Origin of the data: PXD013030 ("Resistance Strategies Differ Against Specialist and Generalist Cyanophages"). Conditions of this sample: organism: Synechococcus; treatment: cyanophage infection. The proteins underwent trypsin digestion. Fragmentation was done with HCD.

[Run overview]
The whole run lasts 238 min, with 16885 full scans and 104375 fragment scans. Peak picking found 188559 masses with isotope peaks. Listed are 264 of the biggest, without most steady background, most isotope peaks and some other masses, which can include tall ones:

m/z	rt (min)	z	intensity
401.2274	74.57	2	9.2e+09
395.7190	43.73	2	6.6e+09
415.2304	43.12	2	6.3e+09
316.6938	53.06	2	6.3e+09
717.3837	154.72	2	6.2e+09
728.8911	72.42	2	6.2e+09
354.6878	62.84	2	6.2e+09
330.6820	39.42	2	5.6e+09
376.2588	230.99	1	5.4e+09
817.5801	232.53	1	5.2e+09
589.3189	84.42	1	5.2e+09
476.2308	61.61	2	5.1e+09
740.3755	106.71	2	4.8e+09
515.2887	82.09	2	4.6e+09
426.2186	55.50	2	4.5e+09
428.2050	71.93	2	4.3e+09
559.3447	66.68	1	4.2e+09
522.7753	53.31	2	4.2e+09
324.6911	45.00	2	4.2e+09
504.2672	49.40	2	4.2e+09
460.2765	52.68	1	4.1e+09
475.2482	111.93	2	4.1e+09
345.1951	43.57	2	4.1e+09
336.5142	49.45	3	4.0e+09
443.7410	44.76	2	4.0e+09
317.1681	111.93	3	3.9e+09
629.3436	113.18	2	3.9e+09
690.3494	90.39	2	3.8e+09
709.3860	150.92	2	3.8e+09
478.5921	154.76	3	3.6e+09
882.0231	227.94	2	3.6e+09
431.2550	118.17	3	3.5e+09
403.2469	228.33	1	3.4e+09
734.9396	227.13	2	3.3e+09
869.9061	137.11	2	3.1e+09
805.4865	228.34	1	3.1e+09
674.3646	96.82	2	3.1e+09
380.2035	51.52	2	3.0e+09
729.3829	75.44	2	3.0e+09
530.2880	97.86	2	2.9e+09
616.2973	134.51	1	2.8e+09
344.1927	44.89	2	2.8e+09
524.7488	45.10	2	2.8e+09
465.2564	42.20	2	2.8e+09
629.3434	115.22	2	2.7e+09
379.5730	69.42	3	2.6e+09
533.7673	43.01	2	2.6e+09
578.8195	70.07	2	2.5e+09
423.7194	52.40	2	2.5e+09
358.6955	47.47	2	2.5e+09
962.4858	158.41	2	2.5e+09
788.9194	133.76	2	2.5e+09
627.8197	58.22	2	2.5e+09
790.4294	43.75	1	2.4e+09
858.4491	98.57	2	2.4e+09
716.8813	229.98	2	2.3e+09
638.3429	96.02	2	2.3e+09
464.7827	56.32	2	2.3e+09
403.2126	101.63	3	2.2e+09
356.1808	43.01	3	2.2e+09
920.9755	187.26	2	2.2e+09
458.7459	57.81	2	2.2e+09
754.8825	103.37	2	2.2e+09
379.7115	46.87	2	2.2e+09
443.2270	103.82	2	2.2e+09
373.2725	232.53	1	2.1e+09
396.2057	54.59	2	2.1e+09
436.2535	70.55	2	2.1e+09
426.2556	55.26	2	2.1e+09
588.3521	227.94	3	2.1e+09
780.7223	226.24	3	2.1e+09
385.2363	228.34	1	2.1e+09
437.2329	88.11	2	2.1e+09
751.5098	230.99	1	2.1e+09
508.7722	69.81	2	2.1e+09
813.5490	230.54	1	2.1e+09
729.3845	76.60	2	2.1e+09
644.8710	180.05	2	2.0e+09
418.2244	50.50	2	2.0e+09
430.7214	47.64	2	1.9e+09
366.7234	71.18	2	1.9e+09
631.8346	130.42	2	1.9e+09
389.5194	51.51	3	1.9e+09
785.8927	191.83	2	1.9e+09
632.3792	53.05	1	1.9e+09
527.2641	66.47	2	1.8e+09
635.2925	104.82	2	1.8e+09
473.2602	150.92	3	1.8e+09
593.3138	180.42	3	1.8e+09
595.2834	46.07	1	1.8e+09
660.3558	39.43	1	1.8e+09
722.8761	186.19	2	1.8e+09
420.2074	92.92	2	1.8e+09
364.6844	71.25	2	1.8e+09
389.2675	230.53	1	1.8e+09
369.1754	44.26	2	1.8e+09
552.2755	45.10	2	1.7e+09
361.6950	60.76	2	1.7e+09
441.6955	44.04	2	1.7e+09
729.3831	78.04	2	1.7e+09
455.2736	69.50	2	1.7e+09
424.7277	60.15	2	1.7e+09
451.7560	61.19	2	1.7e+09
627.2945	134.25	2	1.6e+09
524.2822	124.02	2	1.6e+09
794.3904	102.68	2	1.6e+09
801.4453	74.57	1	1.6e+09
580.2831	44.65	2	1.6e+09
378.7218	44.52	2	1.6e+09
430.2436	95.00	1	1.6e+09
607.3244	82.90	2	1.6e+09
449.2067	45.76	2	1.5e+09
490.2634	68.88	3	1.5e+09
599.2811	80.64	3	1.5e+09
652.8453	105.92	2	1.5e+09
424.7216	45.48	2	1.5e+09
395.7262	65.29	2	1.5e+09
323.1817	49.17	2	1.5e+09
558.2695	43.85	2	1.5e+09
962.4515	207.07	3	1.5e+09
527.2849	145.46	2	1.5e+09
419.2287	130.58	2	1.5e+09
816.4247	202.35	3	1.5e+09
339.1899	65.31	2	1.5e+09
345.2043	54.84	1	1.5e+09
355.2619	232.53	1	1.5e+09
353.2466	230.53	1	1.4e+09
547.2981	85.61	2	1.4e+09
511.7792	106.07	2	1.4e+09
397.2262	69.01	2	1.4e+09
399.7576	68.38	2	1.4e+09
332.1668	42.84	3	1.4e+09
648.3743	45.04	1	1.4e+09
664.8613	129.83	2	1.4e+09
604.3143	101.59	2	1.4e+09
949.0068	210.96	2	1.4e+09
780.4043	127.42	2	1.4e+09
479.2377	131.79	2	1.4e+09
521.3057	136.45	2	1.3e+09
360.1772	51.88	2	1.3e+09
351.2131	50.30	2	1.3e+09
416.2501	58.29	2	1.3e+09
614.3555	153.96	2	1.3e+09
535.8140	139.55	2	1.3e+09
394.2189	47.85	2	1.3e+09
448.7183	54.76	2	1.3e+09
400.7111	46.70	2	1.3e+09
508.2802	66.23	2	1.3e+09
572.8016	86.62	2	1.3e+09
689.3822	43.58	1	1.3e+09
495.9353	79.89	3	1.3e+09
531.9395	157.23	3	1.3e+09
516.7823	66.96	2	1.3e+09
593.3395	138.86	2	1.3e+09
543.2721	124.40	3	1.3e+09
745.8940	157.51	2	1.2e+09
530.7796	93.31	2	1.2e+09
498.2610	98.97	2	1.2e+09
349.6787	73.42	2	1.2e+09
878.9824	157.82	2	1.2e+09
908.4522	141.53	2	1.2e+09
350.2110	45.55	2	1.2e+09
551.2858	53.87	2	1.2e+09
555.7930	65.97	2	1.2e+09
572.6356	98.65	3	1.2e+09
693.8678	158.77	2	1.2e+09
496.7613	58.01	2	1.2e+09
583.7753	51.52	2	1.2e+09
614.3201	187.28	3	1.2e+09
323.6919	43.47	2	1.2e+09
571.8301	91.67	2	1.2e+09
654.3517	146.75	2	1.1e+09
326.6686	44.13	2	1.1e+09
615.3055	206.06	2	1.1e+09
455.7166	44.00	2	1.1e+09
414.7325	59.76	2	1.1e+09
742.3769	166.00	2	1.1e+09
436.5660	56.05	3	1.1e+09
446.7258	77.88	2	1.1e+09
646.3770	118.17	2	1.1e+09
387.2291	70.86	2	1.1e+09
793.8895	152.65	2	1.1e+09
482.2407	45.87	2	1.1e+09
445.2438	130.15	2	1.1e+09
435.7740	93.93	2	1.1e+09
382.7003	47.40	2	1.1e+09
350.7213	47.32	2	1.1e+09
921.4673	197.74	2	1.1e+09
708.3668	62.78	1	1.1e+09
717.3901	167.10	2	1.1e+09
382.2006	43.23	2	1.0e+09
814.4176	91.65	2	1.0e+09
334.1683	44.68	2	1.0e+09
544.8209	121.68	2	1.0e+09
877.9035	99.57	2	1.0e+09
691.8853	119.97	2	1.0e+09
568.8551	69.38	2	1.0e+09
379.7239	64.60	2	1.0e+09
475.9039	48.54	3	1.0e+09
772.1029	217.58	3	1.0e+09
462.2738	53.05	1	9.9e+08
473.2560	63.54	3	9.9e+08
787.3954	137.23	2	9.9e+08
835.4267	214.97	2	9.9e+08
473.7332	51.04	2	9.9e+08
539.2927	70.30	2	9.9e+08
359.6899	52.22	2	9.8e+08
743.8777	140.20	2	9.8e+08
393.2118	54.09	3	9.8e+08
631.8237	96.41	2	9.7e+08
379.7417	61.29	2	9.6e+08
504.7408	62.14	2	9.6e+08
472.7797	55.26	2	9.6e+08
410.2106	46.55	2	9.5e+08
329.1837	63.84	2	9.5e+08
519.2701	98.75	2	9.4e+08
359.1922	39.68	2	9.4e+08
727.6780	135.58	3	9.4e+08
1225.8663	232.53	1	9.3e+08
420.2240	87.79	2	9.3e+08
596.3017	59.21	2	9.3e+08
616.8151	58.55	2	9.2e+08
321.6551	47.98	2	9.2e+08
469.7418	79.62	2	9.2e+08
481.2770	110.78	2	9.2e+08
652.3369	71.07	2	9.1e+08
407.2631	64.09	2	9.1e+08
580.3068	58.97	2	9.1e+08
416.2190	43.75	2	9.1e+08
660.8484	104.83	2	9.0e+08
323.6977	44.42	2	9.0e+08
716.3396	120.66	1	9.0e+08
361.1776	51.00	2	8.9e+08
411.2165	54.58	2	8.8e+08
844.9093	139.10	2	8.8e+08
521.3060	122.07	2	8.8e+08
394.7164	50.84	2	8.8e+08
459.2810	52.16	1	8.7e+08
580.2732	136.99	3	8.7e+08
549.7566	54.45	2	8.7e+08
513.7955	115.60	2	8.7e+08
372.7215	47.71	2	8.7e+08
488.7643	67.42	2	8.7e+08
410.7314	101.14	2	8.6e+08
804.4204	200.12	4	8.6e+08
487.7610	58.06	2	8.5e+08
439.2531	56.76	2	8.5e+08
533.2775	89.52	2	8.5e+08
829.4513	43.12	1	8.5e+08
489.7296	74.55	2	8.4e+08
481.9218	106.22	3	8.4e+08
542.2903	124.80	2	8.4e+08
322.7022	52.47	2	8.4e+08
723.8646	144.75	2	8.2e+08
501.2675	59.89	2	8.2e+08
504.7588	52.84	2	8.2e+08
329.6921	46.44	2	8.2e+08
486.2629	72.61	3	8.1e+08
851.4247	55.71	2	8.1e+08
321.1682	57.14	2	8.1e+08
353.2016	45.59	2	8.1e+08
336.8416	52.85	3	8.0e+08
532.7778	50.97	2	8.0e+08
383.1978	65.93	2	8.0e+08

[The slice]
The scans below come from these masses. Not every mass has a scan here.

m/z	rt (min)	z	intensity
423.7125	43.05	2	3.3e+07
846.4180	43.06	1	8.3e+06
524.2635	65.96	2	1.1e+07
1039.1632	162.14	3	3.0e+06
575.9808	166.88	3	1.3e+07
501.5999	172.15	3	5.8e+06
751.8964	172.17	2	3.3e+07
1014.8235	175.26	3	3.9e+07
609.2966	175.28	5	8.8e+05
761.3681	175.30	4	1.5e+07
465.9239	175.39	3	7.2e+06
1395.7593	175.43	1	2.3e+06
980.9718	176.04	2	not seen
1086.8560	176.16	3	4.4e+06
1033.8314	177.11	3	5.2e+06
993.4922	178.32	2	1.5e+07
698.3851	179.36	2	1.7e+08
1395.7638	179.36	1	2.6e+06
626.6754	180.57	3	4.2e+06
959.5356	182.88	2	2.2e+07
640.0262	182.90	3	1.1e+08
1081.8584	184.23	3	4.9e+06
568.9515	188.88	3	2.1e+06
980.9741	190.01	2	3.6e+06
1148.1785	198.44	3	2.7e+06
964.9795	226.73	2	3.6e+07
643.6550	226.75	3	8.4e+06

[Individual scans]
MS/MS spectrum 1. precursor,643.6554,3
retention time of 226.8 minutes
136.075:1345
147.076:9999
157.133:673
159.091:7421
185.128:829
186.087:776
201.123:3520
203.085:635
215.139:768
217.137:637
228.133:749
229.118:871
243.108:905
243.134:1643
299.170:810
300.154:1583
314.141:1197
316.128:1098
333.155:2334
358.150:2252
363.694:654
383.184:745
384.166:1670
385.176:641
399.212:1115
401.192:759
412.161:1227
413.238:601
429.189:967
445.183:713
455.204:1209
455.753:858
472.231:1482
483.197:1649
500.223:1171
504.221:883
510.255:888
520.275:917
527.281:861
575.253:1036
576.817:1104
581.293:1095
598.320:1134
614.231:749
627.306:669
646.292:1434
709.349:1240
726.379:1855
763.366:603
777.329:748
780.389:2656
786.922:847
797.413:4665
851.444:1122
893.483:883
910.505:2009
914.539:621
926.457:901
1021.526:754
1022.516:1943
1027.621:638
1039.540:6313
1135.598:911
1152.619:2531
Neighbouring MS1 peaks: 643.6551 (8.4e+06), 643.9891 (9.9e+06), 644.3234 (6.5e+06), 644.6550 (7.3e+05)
Top candidate: LGELNAQALELMAANGWQ
Reliability: 0.99
Ion assignments: 147.08 [y1]; 157.13 [int(AL-CO)]; 159.09 [W immonium]; 185.13 [int(AL)]; 186.09 [int(NA)]; 203.09 [int(MA)]; 215.14 [int(EL-CO)]; 228.13 [int(LN)]; 243.11 [int(ANG)]; 243.13 [int(EL)]; 299.17 [int(LNA)]; 300.15 [b3]; 316.13 [y2-NH3]; 333.16 [y2]; 358.15 [int(NGW)]; 413.24 [b4]; 429.19 [int(ANGW)]; 504.22 [y4]; 510.26 [b5-NH3]; 527.28 [b5]; 575.25 [y5]; 581.29 [b6-NH3]; 598.32 [b6]; 646.29 [y6]; 709.35 [b7-NH3]; 726.38 [b7]; 777.33 [y7]; 780.39 [b8-NH3]; 797.41 [b8]; 910.51 [b9]; 1021.53 [b10-H2O]; 1022.52 [b10-NH3]; 1039.54 [b10]; 1135.60 [b11-NH3]; 1152.62 [b11]

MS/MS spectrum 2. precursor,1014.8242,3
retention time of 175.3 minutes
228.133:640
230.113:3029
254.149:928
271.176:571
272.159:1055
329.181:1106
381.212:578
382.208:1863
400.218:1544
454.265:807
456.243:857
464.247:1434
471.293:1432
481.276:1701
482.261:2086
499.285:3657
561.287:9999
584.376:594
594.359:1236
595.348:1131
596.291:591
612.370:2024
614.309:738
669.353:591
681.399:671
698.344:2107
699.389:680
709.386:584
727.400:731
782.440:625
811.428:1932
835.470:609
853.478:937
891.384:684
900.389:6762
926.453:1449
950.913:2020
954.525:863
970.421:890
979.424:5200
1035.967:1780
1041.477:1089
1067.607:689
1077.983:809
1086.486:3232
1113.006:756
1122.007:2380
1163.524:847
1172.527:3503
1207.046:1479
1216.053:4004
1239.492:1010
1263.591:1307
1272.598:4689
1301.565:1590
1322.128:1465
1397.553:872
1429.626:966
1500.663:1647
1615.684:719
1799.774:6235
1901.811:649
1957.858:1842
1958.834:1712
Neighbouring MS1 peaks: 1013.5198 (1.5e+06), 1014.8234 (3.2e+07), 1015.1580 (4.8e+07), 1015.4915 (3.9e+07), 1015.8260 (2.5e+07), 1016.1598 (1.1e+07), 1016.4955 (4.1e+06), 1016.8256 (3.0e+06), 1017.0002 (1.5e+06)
Top candidate: GLTQVLSTATLGTPSDAQEMDDLHPSTEK
Reliability: 0.99
Ion assignments: 228.13 [int(QV)]; 230.11 [int(TQ)]; 254.15 [b3-H2O]; 272.16 [b3]; 329.18 [int(TQV)]; 382.21 [b4-H2O]; 400.22 [b4]; 471.29 [a5]; 481.28 [b5-H2O]; 482.26 [b5-NH3]; 499.29 [b5]; 561.29 [y5]; 584.38 [a6]; 594.36 [b6-H2O]; 595.35 [b6-NH3]; 612.37 [b6]; 681.40 [b7-H2O]; 698.34 [y6]; 782.44 [b8-H2O]; 811.43 [y7]; 853.48 [b9-H2O]; 891.38 [y16-H2O++]; 900.39 [y16++]; 926.45 [y8]; 950.91 [y17++]; 954.53 [b10-H2O]; 970.42 [y18-H2O++]; 979.42 [y18++]; 1035.97 [y19++]; 1041.48 [y9]; 1067.61 [b11-H2O]; 1077.98 [y20-NH3++]; 1086.49 [y20++]; 1113.01 [y21-H2O++]; 1122.01 [y21++]; 1163.52 [y22-H2O++]; 1172.53 [y10]; 1207.05 [y23-H2O++]; 1216.05 [y23++]; 1263.59 [y24-H2O++]; 1272.60 [y24++]; 1301.57 [y11]; 1322.13 [y25++]; 1429.63 [y12]; 1500.66 [y13]; 1615.68 [y14]; 1799.77 [y16]; 1957.86 [y18]

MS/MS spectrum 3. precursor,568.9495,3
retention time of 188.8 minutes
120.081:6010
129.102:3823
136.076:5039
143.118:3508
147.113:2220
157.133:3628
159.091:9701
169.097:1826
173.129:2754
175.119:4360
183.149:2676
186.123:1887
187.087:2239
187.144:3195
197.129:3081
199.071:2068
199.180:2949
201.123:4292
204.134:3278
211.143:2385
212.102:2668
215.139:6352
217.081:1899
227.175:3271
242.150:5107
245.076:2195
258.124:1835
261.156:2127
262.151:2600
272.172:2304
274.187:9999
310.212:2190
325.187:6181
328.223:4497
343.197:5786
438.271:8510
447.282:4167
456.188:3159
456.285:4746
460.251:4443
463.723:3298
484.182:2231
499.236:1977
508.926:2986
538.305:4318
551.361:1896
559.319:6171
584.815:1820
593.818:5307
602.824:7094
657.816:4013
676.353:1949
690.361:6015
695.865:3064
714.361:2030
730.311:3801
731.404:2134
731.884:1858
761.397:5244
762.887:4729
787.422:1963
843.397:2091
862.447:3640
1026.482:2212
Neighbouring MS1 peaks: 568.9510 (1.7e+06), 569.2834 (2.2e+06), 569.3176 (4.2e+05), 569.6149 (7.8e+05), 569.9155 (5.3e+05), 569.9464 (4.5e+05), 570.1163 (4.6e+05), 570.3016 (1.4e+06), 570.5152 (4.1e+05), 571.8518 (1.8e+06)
Top candidate: DHTFTQLTAMVADVR
Reliability: 0.99
Ion assignments: 120.08 [F immonium]; 175.12 [y1]; 274.19 [y2]; 325.19 [int(TQL-H2O)]; 343.20 [int(TQL)]; 460.25 [y4]; 463.72 [b8-H2O++]; 499.24 [b9-H2O++]; 559.32 [y5]; 593.82 [y11-H2O++]; 602.82 [y11++]; 676.35 [y12++]; 690.36 [y6]; 730.31 [b6]; 761.40 [y7]; 843.40 [b7]; 862.45 [y8]

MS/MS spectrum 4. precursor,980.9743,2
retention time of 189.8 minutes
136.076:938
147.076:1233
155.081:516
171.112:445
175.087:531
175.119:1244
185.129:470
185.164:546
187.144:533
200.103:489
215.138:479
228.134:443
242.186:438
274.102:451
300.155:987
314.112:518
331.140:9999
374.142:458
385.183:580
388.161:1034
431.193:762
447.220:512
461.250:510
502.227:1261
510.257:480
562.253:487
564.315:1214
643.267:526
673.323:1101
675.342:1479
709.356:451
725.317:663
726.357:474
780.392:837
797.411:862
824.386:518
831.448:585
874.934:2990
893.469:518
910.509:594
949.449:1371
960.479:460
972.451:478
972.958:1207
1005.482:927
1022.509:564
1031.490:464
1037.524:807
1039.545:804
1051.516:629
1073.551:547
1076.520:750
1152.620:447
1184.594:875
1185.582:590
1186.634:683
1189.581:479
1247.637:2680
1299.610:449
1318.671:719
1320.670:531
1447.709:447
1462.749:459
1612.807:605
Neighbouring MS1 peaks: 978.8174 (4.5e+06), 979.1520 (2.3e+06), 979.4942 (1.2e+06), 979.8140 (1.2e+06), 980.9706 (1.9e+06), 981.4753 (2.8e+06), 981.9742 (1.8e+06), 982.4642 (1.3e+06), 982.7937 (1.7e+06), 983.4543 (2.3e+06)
Top candidate: LGELNAQALELM(+15.99)AANGW(+15.99)Q
Reliability: 0.40
Ion assignments: 147.08 [y1]; 171.11 [b2]; 300.16 [b3]; 331.14 [y2-H2O]; 388.16 [y3-H2O]; 510.26 [b5-NH3]; 709.36 [b7-NH3]; 780.39 [b8-NH3]; 797.41 [b8]; 893.47 [b9-NH3]; 910.51 [b9]; 972.45 [precursor-NH3++]; 1022.51 [b10-NH3]; 1039.55 [b10]; 1152.62 [b11]; 1612.81 [b16]

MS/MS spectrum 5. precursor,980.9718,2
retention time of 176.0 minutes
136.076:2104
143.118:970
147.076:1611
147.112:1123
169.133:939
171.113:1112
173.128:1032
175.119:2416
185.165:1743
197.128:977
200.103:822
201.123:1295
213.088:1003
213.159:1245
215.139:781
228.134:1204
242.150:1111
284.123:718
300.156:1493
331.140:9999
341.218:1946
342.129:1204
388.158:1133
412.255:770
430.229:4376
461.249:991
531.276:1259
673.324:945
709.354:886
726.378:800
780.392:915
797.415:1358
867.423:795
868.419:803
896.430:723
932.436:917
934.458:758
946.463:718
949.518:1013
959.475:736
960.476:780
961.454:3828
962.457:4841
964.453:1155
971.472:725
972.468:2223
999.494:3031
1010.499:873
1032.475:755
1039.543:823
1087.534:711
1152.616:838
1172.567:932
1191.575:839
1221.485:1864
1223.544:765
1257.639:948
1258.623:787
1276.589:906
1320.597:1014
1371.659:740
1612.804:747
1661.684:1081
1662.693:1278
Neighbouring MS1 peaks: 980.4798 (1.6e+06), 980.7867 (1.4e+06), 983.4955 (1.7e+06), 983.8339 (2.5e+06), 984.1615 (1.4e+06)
Top candidate: LGELNAQALELM(+15.99)AANGW(+15.99)Q
Reliability: 0.40
Ion assignments: 143.12 [a2]; 147.08 [y1]; 171.11 [b2]; 300.16 [b3]; 331.14 [y2-H2O]; 709.35 [b7-NH3]; 726.38 [b7]; 780.39 [b8-NH3]; 797.42 [b8]; 972.47 [precursor-NH3++]; 1039.54 [b10]; 1152.62 [b11]; 1612.80 [b16]

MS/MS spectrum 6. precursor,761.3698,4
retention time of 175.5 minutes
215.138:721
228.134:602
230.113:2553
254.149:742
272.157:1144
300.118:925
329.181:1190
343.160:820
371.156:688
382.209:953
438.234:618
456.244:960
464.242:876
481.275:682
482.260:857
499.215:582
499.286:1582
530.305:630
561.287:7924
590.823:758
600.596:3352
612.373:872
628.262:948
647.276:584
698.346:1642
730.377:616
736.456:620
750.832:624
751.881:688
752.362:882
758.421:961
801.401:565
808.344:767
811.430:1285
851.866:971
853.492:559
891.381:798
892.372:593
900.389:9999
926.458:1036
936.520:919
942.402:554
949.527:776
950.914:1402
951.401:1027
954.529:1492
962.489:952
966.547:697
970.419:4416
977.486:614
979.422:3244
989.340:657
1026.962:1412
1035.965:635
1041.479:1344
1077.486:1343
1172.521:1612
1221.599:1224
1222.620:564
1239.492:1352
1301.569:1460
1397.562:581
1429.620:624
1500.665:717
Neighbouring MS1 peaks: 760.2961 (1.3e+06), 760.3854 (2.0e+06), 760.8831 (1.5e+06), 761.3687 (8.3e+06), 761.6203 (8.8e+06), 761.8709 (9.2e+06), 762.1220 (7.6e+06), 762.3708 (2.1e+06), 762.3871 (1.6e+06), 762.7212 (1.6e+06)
Same neutral mass as scan 2, in a different charge state and at about the same time. The peaks in common include that scan's y10, y11, y12, y13, y16++, y17++, y18++ and y19++.
Top candidate: GLTQVLSTATLGTPSDAQEMDDLHPSTEK
Reliability: 0.99
Ion assignments: 215.14 [int(LT)]; 228.13 [int(QV)]; 230.11 [int(TQ)]; 254.15 [b3-H2O]; 272.16 [b3]; 300.12 [int(PSD)]; 329.18 [int(TQV)]; 343.16 [int(GTPS)]; 371.16 [int(PSDA)]; 382.21 [b4-H2O]; 481.28 [b5-H2O]; 482.26 [b5-NH3]; 499.22 [int(PSDAQ)]; 499.29 [b5]; 561.29 [y5]; 600.60 [y16+++]; 612.37 [b6]; 698.35 [y6]; 750.83 [y13++]; 808.34 [y14++]; 811.43 [y7]; 851.87 [y15++]; 891.38 [y16-H2O++]; 900.39 [y16++]; 926.46 [y8]; 942.40 [y17-NH3++]; 950.91 [y17++]; 954.53 [b10-H2O]; 970.42 [y18-H2O++]; 979.42 [y18++]; 1026.96 [y19-H2O++]; 1035.97 [y19++]; 1041.48 [y9]; 1077.49 [y20-H2O++]; 1172.52 [y10]; 1301.57 [y11]; 1429.62 [y12]; 1500.67 [y13]

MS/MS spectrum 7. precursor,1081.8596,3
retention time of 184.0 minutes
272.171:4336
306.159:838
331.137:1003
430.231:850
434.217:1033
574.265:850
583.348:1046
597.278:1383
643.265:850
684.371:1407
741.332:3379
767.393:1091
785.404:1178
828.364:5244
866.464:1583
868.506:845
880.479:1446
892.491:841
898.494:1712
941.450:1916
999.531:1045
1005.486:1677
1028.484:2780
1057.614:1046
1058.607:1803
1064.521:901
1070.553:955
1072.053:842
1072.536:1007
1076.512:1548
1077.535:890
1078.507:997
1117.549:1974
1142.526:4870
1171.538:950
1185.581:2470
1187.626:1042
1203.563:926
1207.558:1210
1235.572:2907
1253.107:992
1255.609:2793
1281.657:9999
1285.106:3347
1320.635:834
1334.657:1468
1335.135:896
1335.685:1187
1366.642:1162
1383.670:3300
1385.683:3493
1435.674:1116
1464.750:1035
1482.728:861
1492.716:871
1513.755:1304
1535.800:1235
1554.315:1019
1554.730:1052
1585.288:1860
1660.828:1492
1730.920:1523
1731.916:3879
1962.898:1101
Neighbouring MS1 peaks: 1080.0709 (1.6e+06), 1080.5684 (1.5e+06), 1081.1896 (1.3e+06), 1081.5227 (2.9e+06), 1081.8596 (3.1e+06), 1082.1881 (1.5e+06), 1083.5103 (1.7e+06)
Top candidate: LASDSPLTLTTEESGEQVQLNSLSGSYQMR as its M+2 isotope
Reliability: 0.90
Ion assignments: 306.16 [y2]; 434.22 [y3]; 597.28 [y4]; 741.33 [y6]; 767.39 [b8-H2O]; 785.40 [b8]; 828.36 [y7]; 880.48 [b9-H2O]; 898.49 [b9]; 941.45 [y8]; 999.53 [b10]; 1028.48 [y9]; 1142.53 [y10]; 1255.61 [y11]; 1366.64 [y12-NH3]; 1383.67 [y12]; 1482.73 [y13]

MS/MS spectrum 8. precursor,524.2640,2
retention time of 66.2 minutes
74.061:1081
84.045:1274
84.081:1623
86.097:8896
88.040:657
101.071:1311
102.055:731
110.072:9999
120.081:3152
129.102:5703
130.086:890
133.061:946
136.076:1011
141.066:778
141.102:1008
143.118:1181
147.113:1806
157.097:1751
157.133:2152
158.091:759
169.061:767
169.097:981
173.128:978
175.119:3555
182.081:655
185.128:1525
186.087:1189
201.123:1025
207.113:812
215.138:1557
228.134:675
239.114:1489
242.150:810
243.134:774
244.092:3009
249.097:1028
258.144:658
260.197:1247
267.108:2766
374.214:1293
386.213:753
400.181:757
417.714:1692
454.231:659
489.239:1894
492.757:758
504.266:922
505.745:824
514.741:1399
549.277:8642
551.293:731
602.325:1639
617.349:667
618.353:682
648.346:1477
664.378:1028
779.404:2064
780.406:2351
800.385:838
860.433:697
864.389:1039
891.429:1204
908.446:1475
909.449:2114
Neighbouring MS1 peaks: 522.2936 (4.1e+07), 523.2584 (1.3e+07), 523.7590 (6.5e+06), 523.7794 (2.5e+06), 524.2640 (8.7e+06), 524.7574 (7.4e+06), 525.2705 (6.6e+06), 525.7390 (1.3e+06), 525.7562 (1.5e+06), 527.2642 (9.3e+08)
Top candidate: GVDQVPYNR
Reliability: 0.95
Ion assignments: 84.05 [Q-NH3 immonium]; 88.04 [D immonium]; 101.07 [Q immonium]; 129.10 [a2]; 136.08 [Y immonium]; 157.10 [b2]; 158.09 [y1-NH3]; 175.12 [y1]; 400.18 [b4]; 549.28 [y4]; 648.35 [y5]; 891.43 [y7]

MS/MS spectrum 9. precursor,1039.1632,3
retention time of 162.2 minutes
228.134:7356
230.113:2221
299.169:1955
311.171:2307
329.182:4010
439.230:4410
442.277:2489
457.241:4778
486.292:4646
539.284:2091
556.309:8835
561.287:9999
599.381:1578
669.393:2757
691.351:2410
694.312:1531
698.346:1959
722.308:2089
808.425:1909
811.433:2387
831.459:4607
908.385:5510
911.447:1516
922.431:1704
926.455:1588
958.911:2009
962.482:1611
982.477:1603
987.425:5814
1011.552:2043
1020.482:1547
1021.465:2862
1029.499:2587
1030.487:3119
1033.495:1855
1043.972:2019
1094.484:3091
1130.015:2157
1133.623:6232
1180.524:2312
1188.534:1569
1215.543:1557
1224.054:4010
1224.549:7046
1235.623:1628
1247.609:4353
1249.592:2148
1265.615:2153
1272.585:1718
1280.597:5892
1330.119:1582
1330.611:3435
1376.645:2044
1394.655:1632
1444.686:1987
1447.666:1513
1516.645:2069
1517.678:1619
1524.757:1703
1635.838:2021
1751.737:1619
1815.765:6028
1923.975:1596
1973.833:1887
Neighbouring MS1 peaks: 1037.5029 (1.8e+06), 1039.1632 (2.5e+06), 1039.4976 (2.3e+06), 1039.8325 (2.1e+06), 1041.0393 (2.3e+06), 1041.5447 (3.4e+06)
Relative to scan 2, the neutral mass is about 73.02 Da heavier. The peaks in common include that scan's y5, y6, y7 and y8. Shifted by that mass, divided by the ion's charge: scan 2's y17++ to 987.43 (y18++ here).
Top candidate: (+57.02)-GLTQVLSTATLGTPSDAQEM(+15.99)DDLHPSTEK
Reliability: 0.60
Ion assignments: 228.13 [b2]; 230.11 [int(TQ)]; 311.17 [b3-H2O]; 329.18 [b3]; 439.23 [b4-H2O]; 457.24 [b4]; 539.28 [b5-NH3]; 556.31 [b5]; 561.29 [y5]; 669.39 [b6]; 698.35 [y6]; 811.43 [y7]; 908.39 [y16++]; 926.46 [y8]; 958.91 [y17++]; 987.43 [y18++]; 1011.55 [b10-H2O]; 1033.50 [precursor-NH3+++]; 1043.97 [y19++]; 1094.48 [y20++]; 1130.02 [y21++]; 1180.52 [y22++]; 1188.53 [y10]; 1215.54 [y23-NH3++]; 1224.05 [y23++]; 1224.55 [y23++ 13C]; 1280.60 [y24++]; 1330.12 [y25++]; 1330.61 [y25++ 13C]; 1444.69 [y27++]; 1516.65 [y13]; 1815.77 [y16]; 1973.83 [y18]

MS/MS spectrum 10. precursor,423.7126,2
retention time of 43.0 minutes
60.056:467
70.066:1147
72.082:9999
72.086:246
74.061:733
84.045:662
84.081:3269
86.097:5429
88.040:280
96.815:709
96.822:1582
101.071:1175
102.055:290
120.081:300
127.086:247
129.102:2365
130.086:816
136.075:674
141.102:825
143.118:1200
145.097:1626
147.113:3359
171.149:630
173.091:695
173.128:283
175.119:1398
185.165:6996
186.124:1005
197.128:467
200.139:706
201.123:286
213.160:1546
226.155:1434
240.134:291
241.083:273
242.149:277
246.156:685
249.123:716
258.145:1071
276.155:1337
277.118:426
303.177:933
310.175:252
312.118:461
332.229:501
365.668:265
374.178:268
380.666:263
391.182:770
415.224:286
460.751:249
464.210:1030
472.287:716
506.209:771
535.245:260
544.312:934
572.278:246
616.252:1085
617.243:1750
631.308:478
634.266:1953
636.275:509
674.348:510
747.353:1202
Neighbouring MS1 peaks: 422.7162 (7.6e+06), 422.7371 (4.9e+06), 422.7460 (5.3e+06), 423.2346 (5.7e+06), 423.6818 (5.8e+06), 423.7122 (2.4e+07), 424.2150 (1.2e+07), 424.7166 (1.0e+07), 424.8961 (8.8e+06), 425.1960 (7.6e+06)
Top candidate: VLQDDEK
Reliability: 0.99
Ion assignments: 72.08 [V immonium]; 84.05 [E-H2O immonium]; 84.08 [K-NH3 immonium]; 86.10 [L/I immonium]; 88.04 [D immonium]; 101.07 [Q immonium]; 102.06 [E immonium]; 129.10 [y1-H2O]; 130.09 [y1-NH3]; 147.11 [y1]; 185.17 [a2]; 213.16 [b2]; 242.15 [int(LQ)]; 258.15 [y2-H2O]; 276.16 [y2]; 365.67 [y6-NH3++]; 374.18 [y6++]; 391.18 [y3]; 506.21 [y4]; 616.25 [y5-H2O]; 617.24 [y5-NH3]; 634.27 [y5]; 747.35 [y6]

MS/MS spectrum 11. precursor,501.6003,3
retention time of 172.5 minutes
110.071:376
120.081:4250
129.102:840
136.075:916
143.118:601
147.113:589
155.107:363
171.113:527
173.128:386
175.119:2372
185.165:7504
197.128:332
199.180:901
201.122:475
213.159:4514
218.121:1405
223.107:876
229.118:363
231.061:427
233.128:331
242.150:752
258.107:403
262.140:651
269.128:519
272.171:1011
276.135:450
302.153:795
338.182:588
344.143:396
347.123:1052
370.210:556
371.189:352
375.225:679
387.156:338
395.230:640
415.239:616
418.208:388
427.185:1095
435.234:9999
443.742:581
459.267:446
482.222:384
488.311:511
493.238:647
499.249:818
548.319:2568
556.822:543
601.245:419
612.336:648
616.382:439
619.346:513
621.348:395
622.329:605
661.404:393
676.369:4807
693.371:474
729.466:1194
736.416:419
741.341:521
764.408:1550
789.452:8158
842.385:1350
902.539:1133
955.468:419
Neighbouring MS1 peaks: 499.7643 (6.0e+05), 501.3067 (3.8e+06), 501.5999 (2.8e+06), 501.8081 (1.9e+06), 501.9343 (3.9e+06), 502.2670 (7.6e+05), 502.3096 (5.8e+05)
Top candidate: LQQELDDLLPYR
Reliability: 0.99
Ion assignments: 136.08 [Y immonium]; 175.12 [y1]; 218.12 [y3++]; 242.15 [b2]; 338.18 [y2]; 344.14 [int(LDD)]; 370.21 [b3]; 418.21 [y3-NH3]; 435.23 [y3]; 482.22 [b4-NH3]; 499.25 [b4]; 548.32 [y4]; 612.34 [b5]; 622.33 [y10-H2O++]; 661.40 [y5]; 842.39 [b7]; 955.47 [b8]
Another precursor seems to contribute: VLIGMLLDK/2 at m/z 501.31, with 147.11 [y1]; 213.16 [b2]; 262.14 [y2]; 375.23 [y3]; 619.35 [y5]; 676.37 [y6]; 789.45 [y7]; 902.54 [y8]

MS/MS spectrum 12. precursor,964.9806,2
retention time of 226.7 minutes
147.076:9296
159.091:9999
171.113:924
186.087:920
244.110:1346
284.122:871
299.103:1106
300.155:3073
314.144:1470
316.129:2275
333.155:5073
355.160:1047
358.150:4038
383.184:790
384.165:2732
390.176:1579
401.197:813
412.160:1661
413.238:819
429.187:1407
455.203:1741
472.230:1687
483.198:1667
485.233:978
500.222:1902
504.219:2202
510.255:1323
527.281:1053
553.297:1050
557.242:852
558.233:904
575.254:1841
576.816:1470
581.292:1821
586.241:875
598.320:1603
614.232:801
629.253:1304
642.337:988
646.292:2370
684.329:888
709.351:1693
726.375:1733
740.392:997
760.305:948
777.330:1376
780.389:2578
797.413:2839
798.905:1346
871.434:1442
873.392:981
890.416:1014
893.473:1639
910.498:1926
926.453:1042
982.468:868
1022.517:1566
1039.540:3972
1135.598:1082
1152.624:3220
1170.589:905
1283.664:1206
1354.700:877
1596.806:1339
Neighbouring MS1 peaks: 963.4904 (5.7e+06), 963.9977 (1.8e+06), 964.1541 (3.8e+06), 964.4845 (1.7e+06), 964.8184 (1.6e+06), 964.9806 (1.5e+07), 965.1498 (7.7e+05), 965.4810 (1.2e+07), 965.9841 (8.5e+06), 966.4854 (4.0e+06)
The same neutral mass as scan 1, in a different charge state and at about the same time. Shared peaks include scan 1's b10, b11, y1, y2, y4, y5, y6 and y7.
Top candidate: LGELNAQALELMAANGWQ
Reliability: 0.99
Ion assignments: 147.08 [y1]; 159.09 [W immonium]; 171.11 [b2]; 186.09 [int(NA)]; 244.11 [int(GW)]; 300.16 [b3]; 314.14 [int(NAQ)]; 316.13 [y2-NH3]; 333.16 [y2]; 358.15 [int(NGW)]; 390.18 [y3]; 413.24 [b4]; 429.19 [int(ANGW)]; 504.22 [y4]; 510.26 [b5-NH3]; 527.28 [b5]; 558.23 [y5-NH3]; 575.25 [y5]; 581.29 [b6-NH3]; 598.32 [b6]; 646.29 [y6]; 709.35 [b7-NH3]; 726.38 [b7]; 760.31 [y7-NH3]; 777.33 [y7]; 780.39 [b8-NH3]; 797.41 [b8]; 873.39 [y8-NH3]; 890.42 [y8]; 893.47 [b9-NH3]; 910.50 [b9]; 1022.52 [b10-NH3]; 1039.54 [b10]; 1135.60 [b11-NH3]; 1152.62 [b11]; 1283.66 [b12]; 1354.70 [b13]; 1596.81 [b16]

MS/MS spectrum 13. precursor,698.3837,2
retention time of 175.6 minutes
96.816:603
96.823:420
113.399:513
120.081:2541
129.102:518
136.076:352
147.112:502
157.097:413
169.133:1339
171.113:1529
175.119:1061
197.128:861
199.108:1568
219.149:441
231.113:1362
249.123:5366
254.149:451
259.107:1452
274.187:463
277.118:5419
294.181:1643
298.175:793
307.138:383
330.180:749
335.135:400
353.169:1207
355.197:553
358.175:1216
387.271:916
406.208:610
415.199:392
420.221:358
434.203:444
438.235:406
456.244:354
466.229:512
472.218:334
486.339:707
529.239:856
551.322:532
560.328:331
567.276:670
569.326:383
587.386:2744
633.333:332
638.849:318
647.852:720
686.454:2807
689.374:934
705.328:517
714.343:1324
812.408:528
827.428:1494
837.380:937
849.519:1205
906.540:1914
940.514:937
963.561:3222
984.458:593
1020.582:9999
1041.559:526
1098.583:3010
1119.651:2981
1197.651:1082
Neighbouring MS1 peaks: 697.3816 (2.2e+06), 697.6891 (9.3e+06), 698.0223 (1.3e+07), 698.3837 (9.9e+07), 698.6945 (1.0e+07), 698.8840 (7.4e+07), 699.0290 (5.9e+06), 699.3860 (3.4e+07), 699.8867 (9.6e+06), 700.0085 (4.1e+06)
Top candidate: TPVGTIIFTGDFK
Reliability: 0.90
Ion assignments: 120.08 [F immonium]; 129.10 [y1-H2O]; 147.11 [y1]; 171.11 [a2]; 199.11 [b2]; 254.15 [int(PVG)]; 294.18 [y2]; 298.18 [b3]; 355.20 [b4]; 438.24 [b5-H2O]; 456.24 [b5]; 466.23 [y4]; 551.32 [b6-H2O]; 567.28 [y5]; 569.33 [b6]; 638.85 [y12-H2O++]; 647.85 [y12++]; 689.37 [precursor-H2O++]; 714.34 [y6]; 827.43 [y7]; 940.51 [y8]; 1041.56 [y9]; 1098.58 [y10]; 1197.65 [y11]
Another precursor seems to contribute: EFVGGGYVTVLVR/2 at m/z 698.39, with 175.12 [y1]; 274.19 [y2]; 277.12 [b2]; 387.27 [y3]; 486.34 [y4]; 587.39 [y5]; 686.45 [y6]; 849.52 [y7]; 906.54 [y8]; 963.56 [y9]; 1020.58 [y10]; 1119.65 [y11]

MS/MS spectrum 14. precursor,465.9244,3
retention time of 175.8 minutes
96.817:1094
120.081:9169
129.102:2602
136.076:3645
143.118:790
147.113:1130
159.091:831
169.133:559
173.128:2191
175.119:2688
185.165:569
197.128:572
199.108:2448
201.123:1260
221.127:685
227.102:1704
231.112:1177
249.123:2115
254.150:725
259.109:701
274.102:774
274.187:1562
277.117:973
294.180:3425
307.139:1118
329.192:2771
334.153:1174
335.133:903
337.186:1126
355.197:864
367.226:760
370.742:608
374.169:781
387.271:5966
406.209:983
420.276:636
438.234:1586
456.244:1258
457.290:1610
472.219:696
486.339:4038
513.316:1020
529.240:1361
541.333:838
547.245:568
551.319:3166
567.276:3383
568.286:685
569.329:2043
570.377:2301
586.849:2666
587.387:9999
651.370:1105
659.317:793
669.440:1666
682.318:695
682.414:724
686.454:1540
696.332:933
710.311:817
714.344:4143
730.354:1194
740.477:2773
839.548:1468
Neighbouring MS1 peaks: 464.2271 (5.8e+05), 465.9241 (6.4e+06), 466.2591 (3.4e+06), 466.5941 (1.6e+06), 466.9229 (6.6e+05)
The same neutral mass as scan 13, in a different charge state and at about the same time. The peaks in common include that scan's b2, b4, b5, b6, y1, y2, y5 and y6.
Top candidate: TPVGTIIFTGDFK
Reliability: 0.90
Ion assignments: 120.08 [F immonium]; 129.10 [y1-H2O]; 147.11 [y1]; 199.11 [b2]; 254.15 [int(PVG)]; 274.10 [int(TGD)]; 294.18 [y2]; 337.19 [b4-H2O]; 355.20 [b4]; 438.23 [b5-H2O]; 456.24 [b5]; 541.33 [a6]; 551.32 [b6-H2O]; 567.28 [y5]; 569.33 [b6]; 682.41 [b7]; 696.33 [y6-H2O]; 714.34 [y6]
Another precursor seems to contribute: EFVGGGYVTVLVR/3 at m/z 465.93, with 175.12 [y1]; 274.19 [y2]; 277.12 [b2]; 387.27 [y3]; 486.34 [y4]; 587.39 [y5]; 686.45 [y6]; 710.31 [b7]

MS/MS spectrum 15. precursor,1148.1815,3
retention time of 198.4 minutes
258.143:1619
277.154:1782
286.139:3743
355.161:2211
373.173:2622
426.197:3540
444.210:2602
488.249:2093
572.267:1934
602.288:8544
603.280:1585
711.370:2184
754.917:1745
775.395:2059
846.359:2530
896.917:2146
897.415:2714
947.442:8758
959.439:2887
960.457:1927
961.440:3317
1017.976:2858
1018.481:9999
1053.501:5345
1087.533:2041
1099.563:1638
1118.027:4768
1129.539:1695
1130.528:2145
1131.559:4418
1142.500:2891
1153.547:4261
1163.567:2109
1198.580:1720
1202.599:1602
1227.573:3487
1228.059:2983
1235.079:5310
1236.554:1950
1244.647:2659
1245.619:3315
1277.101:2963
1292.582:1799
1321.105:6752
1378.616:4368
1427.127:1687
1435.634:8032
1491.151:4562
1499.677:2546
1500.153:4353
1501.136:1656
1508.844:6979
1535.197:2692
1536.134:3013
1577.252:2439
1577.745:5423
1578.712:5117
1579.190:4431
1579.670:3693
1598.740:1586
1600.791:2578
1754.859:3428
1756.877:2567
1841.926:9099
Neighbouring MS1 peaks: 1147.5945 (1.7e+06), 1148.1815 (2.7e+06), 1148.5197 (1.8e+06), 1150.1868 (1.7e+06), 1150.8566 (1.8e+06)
Top candidate: DGLSAQNDGDYAEALENYDEALKLEDNPTDR as its M+1 isotope
Reliability: 0.98
Ion assignments: 258.14 [a3]; 286.14 [b3]; 355.16 [b4-H2O]; 373.17 [b4]; 426.20 [b5-H2O]; 444.21 [b5]; 488.25 [y4]; 572.27 [b6]; 602.29 [y5]; 846.36 [y7]; 896.92 [y15++]; 897.42 [y15++ 13C]; 959.44 [y8]; 961.44 [y16++]; 1017.98 [y17++]; 1018.48 [y17++ 13C]; 1053.50 [y18++]; 1087.53 [y9]; 1118.03 [y19++]; 1153.55 [y20++]; 1235.08 [y21++]; 1292.58 [y22++]; 1321.11 [y23++]; 1378.62 [y24++]; 1427.13 [y25-NH3++]; 1435.63 [y25++]; 1491.15 [y26-NH3++]; 1499.68 [y26++]; 1535.20 [y27++]; 1578.71 [y28++]

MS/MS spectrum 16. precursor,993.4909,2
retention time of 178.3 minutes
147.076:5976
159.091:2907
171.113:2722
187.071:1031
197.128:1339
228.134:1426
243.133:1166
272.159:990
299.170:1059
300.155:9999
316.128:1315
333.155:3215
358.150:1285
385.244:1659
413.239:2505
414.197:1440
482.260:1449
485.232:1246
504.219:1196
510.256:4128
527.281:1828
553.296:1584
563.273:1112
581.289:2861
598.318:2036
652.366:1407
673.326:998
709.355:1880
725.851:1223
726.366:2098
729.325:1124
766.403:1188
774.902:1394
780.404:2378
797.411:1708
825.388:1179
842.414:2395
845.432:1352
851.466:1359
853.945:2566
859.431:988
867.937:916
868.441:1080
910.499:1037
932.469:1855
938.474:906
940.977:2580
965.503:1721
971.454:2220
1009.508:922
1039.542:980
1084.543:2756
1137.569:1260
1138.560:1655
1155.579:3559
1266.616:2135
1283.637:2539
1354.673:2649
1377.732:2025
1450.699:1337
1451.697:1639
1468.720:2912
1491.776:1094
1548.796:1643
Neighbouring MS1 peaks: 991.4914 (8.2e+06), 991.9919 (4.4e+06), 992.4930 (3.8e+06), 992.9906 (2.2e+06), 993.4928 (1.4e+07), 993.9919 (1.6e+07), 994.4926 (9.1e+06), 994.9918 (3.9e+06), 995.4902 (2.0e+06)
Top candidate: none found

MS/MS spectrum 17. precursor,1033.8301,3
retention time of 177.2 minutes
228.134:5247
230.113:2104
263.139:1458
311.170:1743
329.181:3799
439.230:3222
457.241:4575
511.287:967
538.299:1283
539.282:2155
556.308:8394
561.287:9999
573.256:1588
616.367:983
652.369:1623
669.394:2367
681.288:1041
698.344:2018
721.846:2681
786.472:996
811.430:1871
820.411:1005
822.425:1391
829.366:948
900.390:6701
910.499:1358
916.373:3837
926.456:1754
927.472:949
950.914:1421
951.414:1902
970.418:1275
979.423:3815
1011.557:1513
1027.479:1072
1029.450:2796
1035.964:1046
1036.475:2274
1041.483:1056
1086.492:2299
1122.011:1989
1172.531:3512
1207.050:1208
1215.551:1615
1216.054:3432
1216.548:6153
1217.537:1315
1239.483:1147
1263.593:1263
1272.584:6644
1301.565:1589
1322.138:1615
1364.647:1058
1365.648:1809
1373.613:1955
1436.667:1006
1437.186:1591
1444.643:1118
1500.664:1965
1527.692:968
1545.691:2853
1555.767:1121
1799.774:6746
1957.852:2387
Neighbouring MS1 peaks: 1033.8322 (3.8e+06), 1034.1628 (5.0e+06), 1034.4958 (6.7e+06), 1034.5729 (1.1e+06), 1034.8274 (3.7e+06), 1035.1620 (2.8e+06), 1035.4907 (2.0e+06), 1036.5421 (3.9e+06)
Against scan 2, this peptide measures about 57.02 Da heavier. Shared peaks include that scan's y17++, y18, y18++, y19++, y20++, y21++, y23++ and y24++. Shifted by that mass: scan 2's b3 to 329.18, b4 to 457.24, b5 to 556.31, b6 to 669.39.
Top candidate: (+57.02)-GLTQVLSTATLGTPSDAQEMDDLHPSTEK
Reliability: 0.60
Ion assignments: 228.13 [b2]; 230.11 [int(TQ)]; 311.17 [b3-H2O]; 329.18 [b3]; 439.23 [b4-H2O]; 457.24 [b4]; 538.30 [b5-H2O]; 539.28 [b5-NH3]; 556.31 [b5]; 561.29 [y5]; 652.37 [b6-NH3]; 669.39 [b6]; 698.34 [y6]; 811.43 [y7]; 900.39 [y16++]; 910.50 [b9-H2O]; 926.46 [y8]; 950.91 [y17++]; 951.41 [y17++ 13C]; 970.42 [y18-H2O++]; 979.42 [y18++]; 1035.96 [y19++]; 1041.48 [y9]; 1086.49 [y20++]; 1122.01 [y21++]; 1172.53 [y10]; 1207.05 [y23-H2O++]; 1216.05 [y23++]; 1216.55 [y23++ 13C]; 1263.59 [y24-H2O++]; 1272.58 [y24++]; 1301.57 [y11]; 1436.67 [y27++]; 1500.66 [y13]; 1799.77 [y16]; 1957.85 [y18]

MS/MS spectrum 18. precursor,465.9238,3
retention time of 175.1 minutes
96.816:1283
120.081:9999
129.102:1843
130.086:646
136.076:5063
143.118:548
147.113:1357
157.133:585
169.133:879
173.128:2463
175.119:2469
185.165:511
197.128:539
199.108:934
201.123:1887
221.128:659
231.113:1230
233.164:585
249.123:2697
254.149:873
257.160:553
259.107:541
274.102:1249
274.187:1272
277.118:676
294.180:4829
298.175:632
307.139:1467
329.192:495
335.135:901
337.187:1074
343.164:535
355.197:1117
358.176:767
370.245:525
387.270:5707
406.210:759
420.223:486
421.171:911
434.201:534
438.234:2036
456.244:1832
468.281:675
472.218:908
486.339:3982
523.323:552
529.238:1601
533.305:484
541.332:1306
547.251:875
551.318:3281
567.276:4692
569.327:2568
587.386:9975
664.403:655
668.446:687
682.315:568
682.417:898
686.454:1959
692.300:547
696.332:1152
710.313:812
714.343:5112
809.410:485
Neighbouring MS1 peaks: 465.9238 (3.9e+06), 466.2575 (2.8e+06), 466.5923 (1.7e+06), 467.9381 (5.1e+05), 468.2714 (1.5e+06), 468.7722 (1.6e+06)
Same precursor as scan 14. Shared peaks include scan 14's b4, b5, b6, b7, y1, y2, y5 and y6.
Top candidate: TPVGTIIFTGDFK
Reliability: 0.99
Ion assignments: 120.08 [F immonium]; 129.10 [y1-H2O]; 130.09 [y1-NH3]; 147.11 [y1]; 199.11 [b2]; 254.15 [int(PVG)]; 274.10 [int(TGD)]; 294.18 [y2]; 298.18 [b3]; 337.19 [b4-H2O]; 355.20 [b4]; 421.17 [int(FTGD)]; 438.23 [b5-H2O]; 456.24 [b5]; 468.28 [int(PVGTI)]; 541.33 [a6]; 551.32 [b6-H2O]; 567.28 [y5]; 569.33 [b6]; 664.40 [b7-H2O]; 682.42 [b7]; 696.33 [y6-H2O]; 714.34 [y6]; 809.41 [y7-H2O]
Another precursor seems to contribute: EFVGGGYVTVLVR/3 at m/z 465.93, with 175.12 [y1]; 274.19 [y2]; 277.12 [b2]; 387.27 [y3]; 486.34 [y4]; 547.25 [b6]; 587.39 [y5]; 686.45 [y6]; 710.31 [b7]

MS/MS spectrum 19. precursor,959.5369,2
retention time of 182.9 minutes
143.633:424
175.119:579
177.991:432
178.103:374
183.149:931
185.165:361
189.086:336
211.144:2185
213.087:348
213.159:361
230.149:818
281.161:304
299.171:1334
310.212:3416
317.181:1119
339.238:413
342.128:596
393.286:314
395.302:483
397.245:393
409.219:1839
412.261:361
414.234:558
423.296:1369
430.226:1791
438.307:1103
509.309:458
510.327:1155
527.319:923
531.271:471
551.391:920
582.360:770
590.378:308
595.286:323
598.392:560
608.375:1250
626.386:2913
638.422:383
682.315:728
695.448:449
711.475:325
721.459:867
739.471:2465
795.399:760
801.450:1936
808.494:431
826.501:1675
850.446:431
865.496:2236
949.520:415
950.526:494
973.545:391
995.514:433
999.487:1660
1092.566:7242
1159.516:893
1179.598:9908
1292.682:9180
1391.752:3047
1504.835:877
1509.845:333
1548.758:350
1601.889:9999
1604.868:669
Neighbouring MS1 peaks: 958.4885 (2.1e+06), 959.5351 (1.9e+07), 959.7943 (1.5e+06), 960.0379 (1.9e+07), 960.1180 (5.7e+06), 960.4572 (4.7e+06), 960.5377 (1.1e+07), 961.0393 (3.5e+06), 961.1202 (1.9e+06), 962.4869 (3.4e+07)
Top candidate: STKPLVISPSILSADFSR
Reliability: 0.99
Ion assignments: 175.12 [y1]; 183.15 [int(PL-CO)]; 185.17 [int(LV-CO)]; 189.09 [b2]; 211.14 [int(PL)]; 213.16 [int(LV)]; 230.15 [int(TK)]; 299.17 [b3-H2O]; 310.21 [int(PLV)]; 317.18 [b3]; 339.24 [int(KPL)]; 397.25 [int(VISP)]; 409.22 [y3]; 414.23 [b4]; 423.30 [int(PLVI)]; 438.31 [int(KPLV)]; 509.31 [b5-H2O]; 510.33 [int(PLVIS)]; 527.32 [b5]; 595.29 [y5]; 598.39 [a6]; 608.38 [b6-H2O]; 626.39 [b6]; 682.32 [y6]; 711.48 [a7]; 721.46 [b7-H2O]; 739.47 [b7]; 795.40 [y7]; 801.45 [y15++]; 808.49 [b8-H2O]; 826.50 [b8]; 865.50 [y16++]; 950.53 [precursor-H2O++]; 995.51 [y9]; 1092.57 [y10]; 1179.60 [y11]; 1292.68 [y12]; 1391.75 [y13]; 1504.84 [y14]; 1509.85 [b15]; 1601.89 [y15]

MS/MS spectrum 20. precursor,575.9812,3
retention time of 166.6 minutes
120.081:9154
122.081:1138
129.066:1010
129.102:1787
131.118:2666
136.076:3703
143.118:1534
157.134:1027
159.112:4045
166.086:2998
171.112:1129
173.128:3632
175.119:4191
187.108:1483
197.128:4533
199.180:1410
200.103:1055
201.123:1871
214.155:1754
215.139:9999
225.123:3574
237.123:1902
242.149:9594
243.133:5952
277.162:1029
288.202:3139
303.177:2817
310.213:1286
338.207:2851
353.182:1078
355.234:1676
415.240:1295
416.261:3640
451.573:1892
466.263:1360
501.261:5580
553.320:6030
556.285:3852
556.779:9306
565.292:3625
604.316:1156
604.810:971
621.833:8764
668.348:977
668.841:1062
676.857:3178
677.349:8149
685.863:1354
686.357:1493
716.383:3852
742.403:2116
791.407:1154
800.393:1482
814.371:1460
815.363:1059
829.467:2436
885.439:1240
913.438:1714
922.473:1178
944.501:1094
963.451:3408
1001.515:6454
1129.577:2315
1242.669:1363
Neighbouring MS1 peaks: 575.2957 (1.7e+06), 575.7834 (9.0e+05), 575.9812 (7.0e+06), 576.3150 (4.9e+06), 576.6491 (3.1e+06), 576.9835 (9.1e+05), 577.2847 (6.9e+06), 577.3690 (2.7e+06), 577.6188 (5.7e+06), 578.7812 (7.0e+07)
Top candidate: ELLQLQGDLYHLQR
Reliability: 0.99
Ion assignments: 136.08 [Y immonium]; 175.12 [y1]; 214.16 [int(LQ-CO)]; 215.14 [a2]; 225.12 [b2-H2O]; 242.15 [int(LQ)]; 243.13 [b2]; 277.16 [y4++]; 303.18 [y2]; 338.21 [b3-H2O]; 355.23 [int(LLQ)]; 415.24 [y6++]; 416.26 [y3]; 466.26 [b4-H2O]; 501.26 [y8++]; 553.32 [y4]; 556.29 [y9-H2O++]; 556.78 [y9-NH3++]; 565.29 [y9++]; 621.83 [y10++]; 676.86 [y11-H2O++]; 677.35 [y11-NH3++]; 685.86 [y11++]; 716.38 [y5]; 742.40 [y12++]; 829.47 [y6]; 944.50 [y7]; 1001.52 [y8]; 1129.58 [y9]; 1242.67 [y10]

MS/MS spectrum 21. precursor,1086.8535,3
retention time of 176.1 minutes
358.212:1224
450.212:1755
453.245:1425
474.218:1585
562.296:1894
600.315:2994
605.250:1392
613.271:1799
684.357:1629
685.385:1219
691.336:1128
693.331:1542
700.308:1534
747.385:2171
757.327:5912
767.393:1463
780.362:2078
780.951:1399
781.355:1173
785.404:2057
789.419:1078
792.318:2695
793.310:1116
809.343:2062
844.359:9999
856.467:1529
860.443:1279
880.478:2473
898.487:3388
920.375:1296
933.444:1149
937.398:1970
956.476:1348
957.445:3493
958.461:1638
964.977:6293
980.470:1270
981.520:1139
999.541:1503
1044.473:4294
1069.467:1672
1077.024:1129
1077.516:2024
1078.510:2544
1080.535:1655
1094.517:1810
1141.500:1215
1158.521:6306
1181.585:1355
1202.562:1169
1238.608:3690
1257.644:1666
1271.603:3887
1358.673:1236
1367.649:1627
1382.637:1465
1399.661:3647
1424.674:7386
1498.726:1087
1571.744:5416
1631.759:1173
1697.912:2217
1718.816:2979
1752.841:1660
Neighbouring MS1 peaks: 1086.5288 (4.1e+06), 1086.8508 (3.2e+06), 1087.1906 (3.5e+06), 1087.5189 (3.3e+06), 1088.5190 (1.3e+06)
Top candidate: LASDSPLTLTTEESGEQVQLNSLSGSYQM(+15.99)R as its M+1 isotope
Reliability: 0.98
Ion assignments: 450.21 [y3]; 474.22 [b5]; 613.27 [y4]; 684.36 [b7]; 691.34 [y12-H2O++]; 693.33 [y6-CH4SO]; 700.31 [y5]; 757.33 [y6]; 767.39 [b8-H2O]; 780.36 [y7-CH4SO]; 785.40 [b8]; 844.36 [y7]; 880.48 [b9-H2O]; 898.49 [b9]; 957.45 [y8]; 981.52 [b10-H2O]; 999.54 [b10]; 1044.47 [y9]; 1094.52 [y10-CH4SO]; 1141.50 [y10-NH3]; 1158.52 [y10]; 1271.60 [y11]; 1358.67 [b13]; 1382.64 [y12-NH3]; 1399.66 [y12]; 1498.73 [y13]; 1631.76 [b16]

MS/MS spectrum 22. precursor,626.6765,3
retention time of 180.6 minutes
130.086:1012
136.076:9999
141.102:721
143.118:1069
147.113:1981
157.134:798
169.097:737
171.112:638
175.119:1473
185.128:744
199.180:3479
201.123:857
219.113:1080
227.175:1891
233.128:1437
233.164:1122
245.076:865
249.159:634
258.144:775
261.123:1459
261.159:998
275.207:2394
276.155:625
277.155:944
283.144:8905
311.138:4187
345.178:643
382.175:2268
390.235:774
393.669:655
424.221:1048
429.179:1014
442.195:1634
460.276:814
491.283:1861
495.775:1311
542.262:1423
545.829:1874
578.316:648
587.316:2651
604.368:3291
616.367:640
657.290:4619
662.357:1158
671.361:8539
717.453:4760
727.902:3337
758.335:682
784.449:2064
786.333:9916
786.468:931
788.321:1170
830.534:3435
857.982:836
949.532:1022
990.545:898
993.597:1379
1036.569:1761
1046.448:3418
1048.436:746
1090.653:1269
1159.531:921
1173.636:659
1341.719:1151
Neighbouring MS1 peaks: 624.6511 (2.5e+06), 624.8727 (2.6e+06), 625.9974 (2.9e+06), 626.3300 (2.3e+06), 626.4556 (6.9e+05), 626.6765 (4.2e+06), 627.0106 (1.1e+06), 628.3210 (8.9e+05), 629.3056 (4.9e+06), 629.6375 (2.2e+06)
Top candidate: YFILPAHSYGLGVALEK
Reliability: 0.99
Ion assignments: 130.09 [y1-NH3]; 136.08 [Y immonium]; 141.10 [int(PA-CO)]; 143.12 [int(GL-CO)]; 147.11 [y1]; 157.13 [int(AL-CO)]; 169.10 [int(PA)]; 171.11 [int(GL)]; 185.13 [int(AL)]; 199.18 [int(IL-CO)]; 227.18 [int(IL)]; 233.16 [int(FI-CO)]; 258.14 [y2-H2O]; 261.16 [int(FI)]; 276.16 [y2]; 283.14 [a2]; 311.14 [b2]; 424.22 [b3]; 460.28 [y4]; 578.32 [y11-H2O++]; 587.32 [y11++]; 616.37 [y6]; 662.36 [y13-H2O++]; 671.36 [y13++]; 727.90 [y14++]; 784.45 [y15++]; 786.47 [y8]; 857.98 [y16++]; 949.53 [y9]; 1036.57 [y10]; 1173.64 [y11]; 1341.72 [y13]

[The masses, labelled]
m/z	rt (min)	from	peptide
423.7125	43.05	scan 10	VLQDDEK
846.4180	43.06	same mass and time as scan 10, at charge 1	VLQDDEK
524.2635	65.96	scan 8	GVDQVPYNR
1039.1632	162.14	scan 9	(+57.02)-GLTQVLSTATLGTPSDAQEM(+15.99)DDLHPSTEK (uncertain)
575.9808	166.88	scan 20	ELLQLQGDLYHLQR
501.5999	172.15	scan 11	LQQELDDLLPYR
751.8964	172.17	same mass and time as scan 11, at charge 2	LQQELDDLLPYR
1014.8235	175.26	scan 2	GLTQVLSTATLGTPSDAQEMDDLHPSTEK
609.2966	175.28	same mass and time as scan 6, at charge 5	GLTQVLSTATLGTPSDAQEMDDLHPSTEK
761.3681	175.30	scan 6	GLTQVLSTATLGTPSDAQEMDDLHPSTEK
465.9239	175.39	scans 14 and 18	TPVGTIIFTGDFK
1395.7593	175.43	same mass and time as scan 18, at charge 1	TPVGTIIFTGDFK
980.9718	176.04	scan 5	LGELNAQALELM(+15.99)AANGW(+15.99)Q (only a guess)
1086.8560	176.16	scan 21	LASDSPLTLTTEESGEQVQLNSLSGSYQM(+15.99)R as its M+1 isotope
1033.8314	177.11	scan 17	(+57.02)-GLTQVLSTATLGTPSDAQEMDDLHPSTEK (uncertain)
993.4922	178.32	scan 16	not assigned
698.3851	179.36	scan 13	TPVGTIIFTGDFK
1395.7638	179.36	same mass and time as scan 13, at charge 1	TPVGTIIFTGDFK
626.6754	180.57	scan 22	YFILPAHSYGLGVALEK
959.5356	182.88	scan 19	STKPLVISPSILSADFSR
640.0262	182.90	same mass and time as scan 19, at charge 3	STKPLVISPSILSADFSR
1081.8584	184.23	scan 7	LASDSPLTLTTEESGEQVQLNSLSGSYQMR as its M+2 isotope
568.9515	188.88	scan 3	DHTFTQLTAMVADVR
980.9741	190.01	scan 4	LGELNAQALELM(+15.99)AANGW(+15.99)Q (only a guess)
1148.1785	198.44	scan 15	DGLSAQNDGDYAEALENYDEALKLEDNPTDR as its M+1 isotope
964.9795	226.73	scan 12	LGELNAQALELMAANGWQ
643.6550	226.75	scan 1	LGELNAQALELMAANGWQ